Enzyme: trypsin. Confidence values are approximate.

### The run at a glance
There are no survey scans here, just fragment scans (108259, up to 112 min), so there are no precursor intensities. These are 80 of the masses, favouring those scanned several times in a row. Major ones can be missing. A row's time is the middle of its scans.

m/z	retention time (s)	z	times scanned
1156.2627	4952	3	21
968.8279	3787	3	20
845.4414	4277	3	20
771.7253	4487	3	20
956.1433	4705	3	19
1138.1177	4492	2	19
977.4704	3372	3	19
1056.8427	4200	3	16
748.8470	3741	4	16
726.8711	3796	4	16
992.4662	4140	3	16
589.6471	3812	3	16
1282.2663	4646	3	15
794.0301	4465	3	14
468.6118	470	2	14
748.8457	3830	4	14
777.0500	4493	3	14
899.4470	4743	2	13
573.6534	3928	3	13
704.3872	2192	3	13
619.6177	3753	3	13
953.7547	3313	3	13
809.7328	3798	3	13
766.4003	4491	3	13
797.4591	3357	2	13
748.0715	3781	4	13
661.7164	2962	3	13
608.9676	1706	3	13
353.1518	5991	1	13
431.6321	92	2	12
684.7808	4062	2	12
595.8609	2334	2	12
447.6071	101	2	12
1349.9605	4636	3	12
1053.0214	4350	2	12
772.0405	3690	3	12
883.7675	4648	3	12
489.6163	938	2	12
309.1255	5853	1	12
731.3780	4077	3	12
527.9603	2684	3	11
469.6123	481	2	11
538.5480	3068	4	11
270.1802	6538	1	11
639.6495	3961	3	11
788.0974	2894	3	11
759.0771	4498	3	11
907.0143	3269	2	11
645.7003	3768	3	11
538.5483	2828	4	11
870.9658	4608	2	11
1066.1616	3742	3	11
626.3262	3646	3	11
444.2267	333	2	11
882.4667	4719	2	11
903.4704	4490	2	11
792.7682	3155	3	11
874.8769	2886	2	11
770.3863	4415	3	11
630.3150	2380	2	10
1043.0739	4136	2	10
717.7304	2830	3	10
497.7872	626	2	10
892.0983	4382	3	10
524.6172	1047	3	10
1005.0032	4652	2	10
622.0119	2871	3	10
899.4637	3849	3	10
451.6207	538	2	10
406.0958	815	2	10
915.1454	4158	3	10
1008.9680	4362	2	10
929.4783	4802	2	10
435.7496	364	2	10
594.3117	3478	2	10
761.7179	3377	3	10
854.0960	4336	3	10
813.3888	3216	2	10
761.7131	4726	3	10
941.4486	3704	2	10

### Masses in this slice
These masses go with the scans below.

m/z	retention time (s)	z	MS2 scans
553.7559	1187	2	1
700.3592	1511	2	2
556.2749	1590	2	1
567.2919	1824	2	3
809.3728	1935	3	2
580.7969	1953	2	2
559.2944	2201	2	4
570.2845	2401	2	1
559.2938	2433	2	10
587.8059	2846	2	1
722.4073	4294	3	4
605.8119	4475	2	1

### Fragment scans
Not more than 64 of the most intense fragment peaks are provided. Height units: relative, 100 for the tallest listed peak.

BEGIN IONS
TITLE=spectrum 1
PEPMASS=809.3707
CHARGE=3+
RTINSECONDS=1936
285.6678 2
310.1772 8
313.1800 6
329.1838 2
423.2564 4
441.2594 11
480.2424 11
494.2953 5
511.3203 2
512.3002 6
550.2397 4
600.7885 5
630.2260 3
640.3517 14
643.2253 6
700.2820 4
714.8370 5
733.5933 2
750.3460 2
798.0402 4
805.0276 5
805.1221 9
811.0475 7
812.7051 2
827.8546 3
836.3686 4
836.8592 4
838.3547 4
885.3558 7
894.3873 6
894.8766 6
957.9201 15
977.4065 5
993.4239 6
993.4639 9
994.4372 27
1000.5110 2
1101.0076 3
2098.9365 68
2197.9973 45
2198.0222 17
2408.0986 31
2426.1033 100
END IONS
First choice: EVVLAQNENDNNLHSGPDGFEK
Confidence in the match: strong, 90%
Identified fragments: b3-H2O (310.1772), b4-H2O (423.2564), y4 (480.2424), b5-H2O (494.2953), b5 (512.3002), y11²⁺ (600.7885), b6 (640.3517), y15-H2O²⁺ (827.8546), y8 (836.3686), y15²⁺ (836.8592), y16-NH3²⁺ (885.3558), y17²⁺ (957.9201), y18²⁺ (993.4239), b19-H2O²⁺ (993.4639), y19 (2098.9365), y20 (2198.0222), precursor (2426.1033)

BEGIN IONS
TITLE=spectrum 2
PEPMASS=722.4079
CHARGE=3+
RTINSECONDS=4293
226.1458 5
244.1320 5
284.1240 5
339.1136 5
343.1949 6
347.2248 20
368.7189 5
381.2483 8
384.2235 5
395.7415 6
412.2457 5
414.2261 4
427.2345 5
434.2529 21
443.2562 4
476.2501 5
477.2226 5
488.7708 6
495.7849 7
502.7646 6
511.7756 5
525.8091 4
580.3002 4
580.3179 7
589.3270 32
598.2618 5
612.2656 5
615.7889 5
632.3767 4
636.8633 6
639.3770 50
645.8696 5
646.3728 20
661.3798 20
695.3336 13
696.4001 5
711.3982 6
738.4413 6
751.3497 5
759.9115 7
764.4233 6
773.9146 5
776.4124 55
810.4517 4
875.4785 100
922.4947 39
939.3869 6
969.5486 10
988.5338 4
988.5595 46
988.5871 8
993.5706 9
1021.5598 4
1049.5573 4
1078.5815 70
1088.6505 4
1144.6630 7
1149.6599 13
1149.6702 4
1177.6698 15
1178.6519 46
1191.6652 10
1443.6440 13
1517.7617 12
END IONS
First choice: KVPSGGLPADVGVIVDNISTVK
Confidence in the match: very strong, 99%
Identified fragments: int PAD (284.1240), y3 (347.2248), b8²⁺ (368.7189), b4 (412.2457), y4 (434.2529), b11-NH3²⁺ (502.7646), b13-H2O²⁺ (580.3179), b13²⁺ (589.3270), b14-H2O²⁺ (636.8633), b7 (639.3770), b14²⁺ (645.8696), y6 (661.3798), y7 (776.4124), y8 (875.4785), b10 (922.4947), y9 (988.5595), a11 (993.5706), b11 (1021.5598), b12 (1078.5815), y11 (1144.6630)

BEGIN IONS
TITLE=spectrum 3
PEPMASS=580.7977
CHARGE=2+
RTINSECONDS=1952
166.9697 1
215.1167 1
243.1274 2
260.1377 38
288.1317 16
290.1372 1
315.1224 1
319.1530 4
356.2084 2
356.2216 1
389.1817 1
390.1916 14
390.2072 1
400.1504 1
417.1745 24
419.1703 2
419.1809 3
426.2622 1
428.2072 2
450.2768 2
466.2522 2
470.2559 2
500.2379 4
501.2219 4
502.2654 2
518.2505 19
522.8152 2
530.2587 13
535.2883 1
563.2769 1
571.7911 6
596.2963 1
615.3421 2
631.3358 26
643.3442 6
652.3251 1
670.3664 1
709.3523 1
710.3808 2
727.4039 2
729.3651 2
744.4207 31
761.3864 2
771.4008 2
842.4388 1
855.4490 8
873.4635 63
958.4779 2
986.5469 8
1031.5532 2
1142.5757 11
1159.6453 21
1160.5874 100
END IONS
First choice: (carb)-MIELLQADGK
Confidence in the match: strong, 85%
Alternative assignments: something else - very weak, 15%
Identified fragments: a2 (260.1377), b2 (288.1317), y3 (319.1530), a3 (389.1817), y4 (390.1916), b3 (417.1745), int LQAD (428.2072), y5-H2O (500.2379), y5-NH3 (501.2219), a4 (502.2654), y5 (518.2505), b4 (530.2587), precursor-H2O²⁺ (571.7911), y6 (631.3358), b5 (643.3442), y7-NH3 (727.4039), y7 (744.4207), b6 (771.4008), b7 (842.4388), y8-H2O (855.4490), y8 (873.4635), y9 (986.5469), precursor (1160.5874)

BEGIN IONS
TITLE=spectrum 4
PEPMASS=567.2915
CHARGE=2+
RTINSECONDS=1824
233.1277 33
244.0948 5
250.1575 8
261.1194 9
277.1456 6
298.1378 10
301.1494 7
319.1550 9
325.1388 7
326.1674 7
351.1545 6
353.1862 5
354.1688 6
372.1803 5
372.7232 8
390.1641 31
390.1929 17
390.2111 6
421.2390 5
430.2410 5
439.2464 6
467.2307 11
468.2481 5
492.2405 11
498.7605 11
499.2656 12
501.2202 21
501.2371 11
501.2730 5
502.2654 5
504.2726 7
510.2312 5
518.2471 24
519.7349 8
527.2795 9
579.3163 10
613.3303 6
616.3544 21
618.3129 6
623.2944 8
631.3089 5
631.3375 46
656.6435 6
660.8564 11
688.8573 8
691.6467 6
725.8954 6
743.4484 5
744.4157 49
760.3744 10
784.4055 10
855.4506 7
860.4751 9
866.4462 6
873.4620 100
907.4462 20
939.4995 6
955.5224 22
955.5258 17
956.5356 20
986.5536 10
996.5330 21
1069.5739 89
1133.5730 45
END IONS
Against scan 3, this peptide measures about 27.01 Da lighter. Recurring here: scan 3's y3, y4, y5, y6, y7, y8 and y9. Shifted by that mass: that scan's b2 to 261.1194, b3 to 390.1641.
First choice: M(ox)IELLQADGK
Confidence in the match: very strong, 99%
Identified fragments: a2 (233.1277), b2 (261.1194), y3-H2O (301.1494), y3 (319.1550), b3-CH4SO (326.1674), y4-H2O (372.1803), y7²⁺ (372.7232), b3 (390.1641), y4 (390.1929), b4-CH4SO (439.2464), y5-NH3 (501.2371), y5 (518.2471), y6-H2O (613.3303), y6 (631.3375), y7 (744.4157), y8-H2O (855.4506), b8-CH4SO (866.4462), y8 (873.4620), y9 (986.5536), precursor (1133.5730)

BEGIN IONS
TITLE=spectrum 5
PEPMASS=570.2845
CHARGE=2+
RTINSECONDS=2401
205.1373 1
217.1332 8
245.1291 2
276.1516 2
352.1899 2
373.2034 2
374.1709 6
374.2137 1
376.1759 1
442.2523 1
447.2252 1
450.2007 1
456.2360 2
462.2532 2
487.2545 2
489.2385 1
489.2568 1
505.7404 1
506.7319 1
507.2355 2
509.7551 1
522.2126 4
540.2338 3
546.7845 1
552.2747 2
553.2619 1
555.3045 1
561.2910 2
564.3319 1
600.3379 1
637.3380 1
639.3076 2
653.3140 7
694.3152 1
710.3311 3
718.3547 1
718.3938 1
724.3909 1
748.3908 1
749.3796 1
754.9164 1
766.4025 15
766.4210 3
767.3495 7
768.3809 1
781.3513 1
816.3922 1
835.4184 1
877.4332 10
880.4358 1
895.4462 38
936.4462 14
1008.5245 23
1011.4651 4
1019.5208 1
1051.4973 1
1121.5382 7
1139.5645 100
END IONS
First choice: MIELLQADGK with a sodium ion in place of a proton (+21.982 Da); the site is not settled
Confidence in the match: strong, 90%
Identified fragments: a2 (217.1332), b2 (245.1291), b3 (374.1709), b4 (487.2545), y5 (540.2338), b5 (600.3379), y6 (653.3140), y7-H2O (748.3908), y7-NH3 (749.3796), y7 (766.4025), y8-H2O (877.4332), y8 (895.4462), b8 (936.4462), y9 (1008.5245), precursor (1139.5645)

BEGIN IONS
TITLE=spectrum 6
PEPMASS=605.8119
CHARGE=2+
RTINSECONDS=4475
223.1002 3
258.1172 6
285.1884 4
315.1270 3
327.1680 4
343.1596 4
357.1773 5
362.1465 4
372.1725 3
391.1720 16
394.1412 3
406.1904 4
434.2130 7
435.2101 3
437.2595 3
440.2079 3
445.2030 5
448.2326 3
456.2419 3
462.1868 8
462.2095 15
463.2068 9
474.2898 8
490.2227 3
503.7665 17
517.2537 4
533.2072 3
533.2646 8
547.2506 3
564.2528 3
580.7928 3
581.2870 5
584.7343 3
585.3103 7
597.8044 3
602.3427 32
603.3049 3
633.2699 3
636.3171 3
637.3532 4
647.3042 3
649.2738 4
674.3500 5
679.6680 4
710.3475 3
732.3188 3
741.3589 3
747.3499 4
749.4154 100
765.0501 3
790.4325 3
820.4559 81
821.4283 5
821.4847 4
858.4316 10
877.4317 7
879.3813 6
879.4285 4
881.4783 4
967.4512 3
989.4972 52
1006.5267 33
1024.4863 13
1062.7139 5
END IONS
First choice: GFWAFQDVLK
Confidence in the match: very strong, 99%
Identified fragments: int QDV (343.1596), b3 (391.1720), a4 (434.2130), int QDVL (456.2419), b4 (462.2095), y4 (474.2898), int FQDV (490.2227), y8²⁺ (503.7665), y5-NH3 (585.3103), y5 (602.3427), y6 (749.4154), y7 (820.4559), y8-NH3 (989.4972), y8 (1006.5267)

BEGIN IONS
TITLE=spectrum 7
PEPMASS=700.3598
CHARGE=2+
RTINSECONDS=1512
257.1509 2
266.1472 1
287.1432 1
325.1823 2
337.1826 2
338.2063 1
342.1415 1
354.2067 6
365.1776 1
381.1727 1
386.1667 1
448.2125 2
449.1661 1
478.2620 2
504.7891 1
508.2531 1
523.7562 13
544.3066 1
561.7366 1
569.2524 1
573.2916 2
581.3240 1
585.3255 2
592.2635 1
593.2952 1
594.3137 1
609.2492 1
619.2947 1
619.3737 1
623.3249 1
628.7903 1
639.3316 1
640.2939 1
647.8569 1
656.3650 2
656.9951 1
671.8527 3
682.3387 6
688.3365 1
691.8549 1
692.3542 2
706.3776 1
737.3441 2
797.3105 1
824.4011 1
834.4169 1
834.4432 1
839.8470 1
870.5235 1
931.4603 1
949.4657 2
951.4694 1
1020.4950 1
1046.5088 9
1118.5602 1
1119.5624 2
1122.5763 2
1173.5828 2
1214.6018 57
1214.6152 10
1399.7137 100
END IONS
First choice: GKPAPDQLDLSMK
Confidence in the match: very strong, 99%
Identified fragments: b3-NH3 (266.1472), b4-NH3 (337.1826), b4 (354.2067), int PAPD (381.1727), y4 (478.2620), y9²⁺ (523.7562), int PDQLD (569.2524), y5 (593.2952), y12²⁺ (671.8527), int PDQLDL (682.3387), precursor-NH3²⁺ (691.8549), precursor-NH3²⁺+i (692.3542), y6 (706.3776), y7 (834.4432), y8-H2O (931.4603), y8 (949.4657), y9 (1046.5088), b11 (1122.5763), y11 (1214.6152), precursor (1399.7137)

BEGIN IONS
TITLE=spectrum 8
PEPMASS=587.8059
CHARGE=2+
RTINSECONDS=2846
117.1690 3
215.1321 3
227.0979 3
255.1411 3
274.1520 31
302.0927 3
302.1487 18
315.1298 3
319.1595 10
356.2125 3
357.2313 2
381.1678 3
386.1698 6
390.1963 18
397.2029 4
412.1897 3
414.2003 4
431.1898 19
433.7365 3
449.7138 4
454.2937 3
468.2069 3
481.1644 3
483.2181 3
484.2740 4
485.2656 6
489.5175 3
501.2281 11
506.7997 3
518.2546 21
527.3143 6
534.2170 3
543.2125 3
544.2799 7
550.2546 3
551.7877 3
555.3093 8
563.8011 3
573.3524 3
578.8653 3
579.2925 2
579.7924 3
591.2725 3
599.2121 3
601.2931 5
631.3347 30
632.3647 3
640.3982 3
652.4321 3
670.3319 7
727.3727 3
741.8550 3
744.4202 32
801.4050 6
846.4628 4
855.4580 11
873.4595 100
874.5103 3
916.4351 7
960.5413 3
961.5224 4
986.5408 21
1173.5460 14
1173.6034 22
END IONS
Against scan 3, this peptide measures about 14.02 Da heavier. Shared peaks include scan 3's y3, y4, y5, y6, y7, y8 and y9. Shifted by that mass: that scan's b2 to 302.1487, b3 to 431.1898, b4 to 544.2799.
First choice: (cam)-MIELLQADGK
Confidence in the match: strong, 85%
Alternative assignments: M(cam)IELLQADGK - very weak, 5%
Positional isomers that this scan does not fully resolve.
Identified fragments, taking the likeliest candidate: a2 (274.1520), b2 (302.1487), int QAD (315.1298), y3 (319.1595), int IEL (356.2125), y4 (390.1963), b3 (431.1898), int ELLQ (484.2740), y9-NH3²⁺ (485.2656), y5-NH3 (501.2281), y5 (518.2546), b4 (544.2799), precursor-NH3²⁺ (579.2925), precursor-NH3²⁺+i (579.7924), y6 (631.3347), y7 (744.4202), y8-H2O (855.4580), y8 (873.4595), y9 (986.5408)

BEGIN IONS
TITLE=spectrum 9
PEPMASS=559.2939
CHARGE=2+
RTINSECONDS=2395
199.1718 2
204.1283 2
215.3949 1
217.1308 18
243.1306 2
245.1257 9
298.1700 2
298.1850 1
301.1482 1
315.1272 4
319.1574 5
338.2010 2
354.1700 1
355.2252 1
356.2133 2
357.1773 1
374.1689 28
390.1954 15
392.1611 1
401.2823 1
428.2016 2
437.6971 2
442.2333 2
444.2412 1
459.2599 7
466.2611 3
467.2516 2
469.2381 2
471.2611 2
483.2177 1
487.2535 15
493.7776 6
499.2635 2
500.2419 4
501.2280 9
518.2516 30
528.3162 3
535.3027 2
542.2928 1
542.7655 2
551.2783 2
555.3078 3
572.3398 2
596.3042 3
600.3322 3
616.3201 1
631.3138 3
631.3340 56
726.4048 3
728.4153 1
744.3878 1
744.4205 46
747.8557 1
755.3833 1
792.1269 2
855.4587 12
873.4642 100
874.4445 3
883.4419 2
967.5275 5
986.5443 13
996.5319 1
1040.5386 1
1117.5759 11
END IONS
Compared with scan 8, the neutral mass is about 57.02 Da lighter. Recurring here: scan 8's y3, y4, y5, y6, y7, y8 and y9. Shifted by that mass: scan 8's b2 to 245.1257, b3 to 374.1689, b4 to 487.2535.
First choice: MIELLQADGK
Confidence in the match: very strong, 99%
Identified fragments: a2 (217.1308), int IE (243.1306), b2 (245.1257), y3-H2O (301.1482), int QAD (315.1272), y3 (319.1574), int IEL (356.2133), b3 (374.1689), y4 (390.1954), a4 (459.2599), b4-H2O (469.2381), b4 (487.2535), y9²⁺ (493.7776), y5-H2O (500.2419), y5-NH3 (501.2280), y5 (518.2516), a5 (572.3398), b5 (600.3322), y6 (631.3340), y7-H2O (726.4048), y7 (744.4205), y8-H2O (855.4587), y8 (873.4642), y9 (986.5443), precursor (1117.5759)

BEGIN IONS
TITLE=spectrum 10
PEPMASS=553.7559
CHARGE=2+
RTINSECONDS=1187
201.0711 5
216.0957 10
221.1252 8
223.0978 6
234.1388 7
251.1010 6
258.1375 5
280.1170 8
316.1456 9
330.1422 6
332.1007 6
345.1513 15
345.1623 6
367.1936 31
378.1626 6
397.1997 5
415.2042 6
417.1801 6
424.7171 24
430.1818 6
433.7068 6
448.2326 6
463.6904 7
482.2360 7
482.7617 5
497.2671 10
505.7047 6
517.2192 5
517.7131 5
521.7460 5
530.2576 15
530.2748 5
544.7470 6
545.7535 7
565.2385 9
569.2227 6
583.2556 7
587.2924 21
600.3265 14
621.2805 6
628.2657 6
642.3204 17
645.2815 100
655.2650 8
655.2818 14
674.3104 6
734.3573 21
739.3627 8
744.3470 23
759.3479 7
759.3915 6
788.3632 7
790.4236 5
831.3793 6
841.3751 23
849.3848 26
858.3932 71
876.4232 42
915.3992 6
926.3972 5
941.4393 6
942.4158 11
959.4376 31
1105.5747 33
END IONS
First choice: FTNVDYYGK
Confidence in the match: very strong, 99%
Identified fragments: int TN (216.0957), a2 (221.1252), b3-H2O (345.1513), y3 (367.1936), int VDY (378.1626), y4 (530.2576), precursor-H2O²⁺ (544.7470), y5 (645.2815), y6 (744.3470), y7-NH3 (841.3751), y7 (858.3932), y8-NH3 (942.4158), y8 (959.4376)

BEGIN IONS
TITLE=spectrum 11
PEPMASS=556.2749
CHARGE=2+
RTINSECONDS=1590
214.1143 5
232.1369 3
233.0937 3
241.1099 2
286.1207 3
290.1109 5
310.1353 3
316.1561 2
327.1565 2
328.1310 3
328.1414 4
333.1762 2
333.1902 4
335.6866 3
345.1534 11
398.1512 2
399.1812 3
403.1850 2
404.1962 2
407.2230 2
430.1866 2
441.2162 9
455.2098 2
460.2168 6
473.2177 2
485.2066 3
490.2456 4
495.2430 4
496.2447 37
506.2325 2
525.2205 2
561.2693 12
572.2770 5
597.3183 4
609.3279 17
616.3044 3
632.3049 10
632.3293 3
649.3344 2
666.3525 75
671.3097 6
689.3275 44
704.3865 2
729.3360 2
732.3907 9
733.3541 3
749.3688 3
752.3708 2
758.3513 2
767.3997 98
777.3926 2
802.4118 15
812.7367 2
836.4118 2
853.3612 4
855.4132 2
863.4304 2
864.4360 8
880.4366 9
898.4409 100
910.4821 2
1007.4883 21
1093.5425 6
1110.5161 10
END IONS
First choice: NVMTGIYTGR
Confidence in the match: very strong, 99%
Identified fragments: b2 (214.1143), y2 (232.1369), int MT (233.0937), y3-NH3 (316.1561), b3-NH3 (328.1310), y3 (333.1902), b3 (345.1534), y8-NH3²⁺ (441.2162), b5-H2O (485.2066), y9-H2O²⁺ (490.2456), y4 (496.2447), y5 (609.3279), b6 (616.3044), y6-NH3 (649.3344), y6 (666.3525), y7 (767.3997), b8 (880.4366), y8 (898.4409)

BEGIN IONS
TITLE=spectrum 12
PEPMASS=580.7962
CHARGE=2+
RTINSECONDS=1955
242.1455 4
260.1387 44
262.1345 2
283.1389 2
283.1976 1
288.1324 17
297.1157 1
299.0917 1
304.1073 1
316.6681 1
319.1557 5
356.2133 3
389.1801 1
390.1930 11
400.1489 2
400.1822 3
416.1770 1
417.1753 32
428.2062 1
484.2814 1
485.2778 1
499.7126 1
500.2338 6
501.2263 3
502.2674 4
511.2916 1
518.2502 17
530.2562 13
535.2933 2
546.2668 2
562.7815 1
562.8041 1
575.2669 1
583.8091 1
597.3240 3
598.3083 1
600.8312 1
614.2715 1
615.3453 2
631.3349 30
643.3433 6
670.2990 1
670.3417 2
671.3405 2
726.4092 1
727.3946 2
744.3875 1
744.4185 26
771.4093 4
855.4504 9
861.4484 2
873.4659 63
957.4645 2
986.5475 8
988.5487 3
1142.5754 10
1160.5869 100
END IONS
Same precursor as scan 3 and at about the same time. The peaks in common include that scan's b6, y3, y4, y5, y6, y7, y8 and y9.
First choice: (carb)-MIELLQADGK
Confidence in the match: strong, 85%
Alternative assignments: something else - very weak, 15%
Identified fragments: int LQ (242.1455), a2 (260.1387), b2 (288.1324), y3 (319.1557), int IEL (356.2133), a3 (389.1801), y4 (390.1930), b3 (417.1753), y5-H2O (500.2338), y5-NH3 (501.2263), a4 (502.2674), y5 (518.2502), b4 (530.2562), a5 (615.3453), y6 (631.3349), b5 (643.3433), y7-H2O (726.4092), y7-NH3 (727.3946), y7 (744.4185), b6 (771.4093), y8-H2O (855.4504), y8 (873.4659), b8 (957.4645), y9 (986.5475), precursor (1160.5869)

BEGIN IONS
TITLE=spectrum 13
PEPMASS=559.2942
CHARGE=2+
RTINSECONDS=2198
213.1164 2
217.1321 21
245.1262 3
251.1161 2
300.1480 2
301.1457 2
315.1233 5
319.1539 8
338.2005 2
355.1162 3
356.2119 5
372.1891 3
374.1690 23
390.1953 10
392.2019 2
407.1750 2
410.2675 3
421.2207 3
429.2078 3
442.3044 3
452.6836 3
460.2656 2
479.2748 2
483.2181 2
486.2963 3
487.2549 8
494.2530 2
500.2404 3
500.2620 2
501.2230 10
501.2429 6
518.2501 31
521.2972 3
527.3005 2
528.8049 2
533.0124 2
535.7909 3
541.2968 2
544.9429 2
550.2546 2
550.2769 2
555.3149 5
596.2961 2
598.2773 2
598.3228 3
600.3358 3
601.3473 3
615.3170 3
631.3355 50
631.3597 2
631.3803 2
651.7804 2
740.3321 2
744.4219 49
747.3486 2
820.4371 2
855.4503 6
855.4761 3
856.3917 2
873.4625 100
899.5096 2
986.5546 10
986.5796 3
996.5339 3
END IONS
Same precursor as scan 9, but 3 min earlier. Recurring here: that scan's b5, y3, y4, y5, y6, y7, y8 and y9.
First choice: MIELLQADGK
Confidence in the match: very strong, 99%
Identified fragments: a2 (217.1321), b2 (245.1262), y5-NH3²⁺ (251.1161), y3-H2O (301.1457), y3 (319.1539), y4-H2O (372.1891), b3 (374.1690), y4 (390.1953), b4 (487.2549), y5-H2O (500.2404), y5-NH3 (501.2230), y5 (518.2501), b5 (600.3358), y6 (631.3355), y7 (744.4219), y8-H2O (855.4503), y8 (873.4625), y9 (986.5546)

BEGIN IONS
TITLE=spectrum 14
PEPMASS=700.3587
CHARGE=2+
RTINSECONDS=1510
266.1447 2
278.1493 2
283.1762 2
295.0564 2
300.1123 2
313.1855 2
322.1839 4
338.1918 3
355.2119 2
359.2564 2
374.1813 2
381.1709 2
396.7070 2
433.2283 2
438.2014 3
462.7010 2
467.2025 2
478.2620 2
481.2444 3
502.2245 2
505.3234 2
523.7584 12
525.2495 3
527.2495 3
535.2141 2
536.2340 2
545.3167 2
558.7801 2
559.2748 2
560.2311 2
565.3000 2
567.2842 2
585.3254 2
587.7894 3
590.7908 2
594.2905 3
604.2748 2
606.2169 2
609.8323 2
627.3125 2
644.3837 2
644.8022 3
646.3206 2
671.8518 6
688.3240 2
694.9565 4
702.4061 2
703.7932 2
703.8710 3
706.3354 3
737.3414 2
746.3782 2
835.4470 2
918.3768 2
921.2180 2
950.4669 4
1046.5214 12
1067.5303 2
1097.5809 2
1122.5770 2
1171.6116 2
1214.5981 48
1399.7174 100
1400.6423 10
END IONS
Same precursor as scan 7 and at about the same time. The peaks in common include that scan's b11, y4, y9, y9²⁺, y11 and y12²⁺.
First choice: GKPAPDQLDLSMK
Confidence in the match: very strong, 98%
Identified fragments: b3-NH3 (266.1447), y2 (278.1493), b3 (283.1762), int PAPD (381.1709), y4 (478.2620), y9²⁺ (523.7584), y10²⁺ (559.2748), b12²⁺ (627.3125), y12²⁺ (671.8518), y9 (1046.5214), b11 (1122.5770), y11 (1214.5981), precursor (1399.7174)

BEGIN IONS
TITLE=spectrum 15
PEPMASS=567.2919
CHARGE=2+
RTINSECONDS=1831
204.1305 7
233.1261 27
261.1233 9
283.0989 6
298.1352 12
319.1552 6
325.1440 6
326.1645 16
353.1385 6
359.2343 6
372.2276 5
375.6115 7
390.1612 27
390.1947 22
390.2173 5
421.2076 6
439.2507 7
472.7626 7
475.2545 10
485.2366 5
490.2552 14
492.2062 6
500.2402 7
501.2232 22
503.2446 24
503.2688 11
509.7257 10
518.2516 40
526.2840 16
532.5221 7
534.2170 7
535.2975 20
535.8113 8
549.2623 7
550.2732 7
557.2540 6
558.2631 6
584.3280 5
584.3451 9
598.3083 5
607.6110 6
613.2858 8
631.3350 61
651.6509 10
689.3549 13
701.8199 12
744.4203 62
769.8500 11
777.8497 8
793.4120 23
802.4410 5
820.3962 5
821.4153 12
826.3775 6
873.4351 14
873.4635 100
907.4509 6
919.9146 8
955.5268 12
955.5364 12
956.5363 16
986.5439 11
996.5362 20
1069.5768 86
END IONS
Same precursor as scan 4 and at about the same time. The peaks in common include scan 4's b3, y3, y4, y5, y6, y7, y8 and y9.
First choice: M(ox)IELLQADGK
Confidence in the match: very strong, 99%
Identified fragments: y2 (204.1305), a2 (233.1261), b2 (261.1233), y3 (319.1552), b3 (390.1612), y4 (390.1947), b4-CH4SO (439.2507), a4 (475.2545), b4-H2O (485.2366), y5-H2O (500.2402), y5-NH3 (501.2232), b4 (503.2446), y5 (518.2516), y6 (631.3350), y7 (744.4203), y8 (873.4635), y9 (986.5439)

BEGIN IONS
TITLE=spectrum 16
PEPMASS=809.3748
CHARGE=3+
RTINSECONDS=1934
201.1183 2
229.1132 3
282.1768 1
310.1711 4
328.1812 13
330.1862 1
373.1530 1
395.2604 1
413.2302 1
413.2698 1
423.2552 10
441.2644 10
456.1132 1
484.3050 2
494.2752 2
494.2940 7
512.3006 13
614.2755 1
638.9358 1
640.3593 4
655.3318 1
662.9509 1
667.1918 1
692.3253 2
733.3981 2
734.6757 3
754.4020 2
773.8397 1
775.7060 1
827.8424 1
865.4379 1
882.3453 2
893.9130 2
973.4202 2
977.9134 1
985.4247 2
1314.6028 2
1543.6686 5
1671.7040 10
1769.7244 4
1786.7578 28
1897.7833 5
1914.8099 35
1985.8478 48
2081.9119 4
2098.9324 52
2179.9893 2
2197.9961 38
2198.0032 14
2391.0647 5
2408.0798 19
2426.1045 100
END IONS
Same precursor as scan 1 and at about the same time. Recurring here: that scan's b5, b6, y19 and y20.
First choice: EVVLAQNENDNNLHSGPDGFEK
Confidence in the match: strong, 90%
Identified fragments: a2 (201.1183), b2 (229.1132), b3-H2O (310.1711), b3 (328.1812), b4-H2O (423.2552), b4 (441.2644), b5-H2O (494.2940), b5 (512.3006), b6 (640.3593), y6 (692.3253), b7 (754.4020), y15-H2O²⁺ (827.8424), b8-H2O (865.4379), y9 (973.4202), y12 (1314.6028), y14 (1543.6686), y16-NH3 (1769.7244), y16 (1786.7578), y17-NH3 (1897.7833), y17 (1914.8099), y18 (1985.8478), y19-NH3 (2081.9119), y19 (2098.9324), y20-H2O (2179.9893), y20 (2198.0032), precursor (2426.1045)

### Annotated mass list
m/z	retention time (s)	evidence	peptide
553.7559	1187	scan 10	FTNVDYYGK
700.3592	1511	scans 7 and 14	GKPAPDQLDLSMK
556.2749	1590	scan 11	NVMTGIYTGR
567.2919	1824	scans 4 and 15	M(ox)IELLQADGK
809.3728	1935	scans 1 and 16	EVVLAQNENDNNLHSGPDGFEK
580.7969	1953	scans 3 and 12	(carb)-MIELLQADGK
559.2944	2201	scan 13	MIELLQADGK
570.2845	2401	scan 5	MIELLQADGK with a sodium ion in place of a proton (+21.982 Da); the site is not settled
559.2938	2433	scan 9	MIELLQADGK
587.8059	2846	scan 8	(cam)-MIELLQADGK (site uncertain)
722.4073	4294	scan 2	KVPSGGLPADVGVIVDNISTVK
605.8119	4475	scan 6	GFWAFQDVLK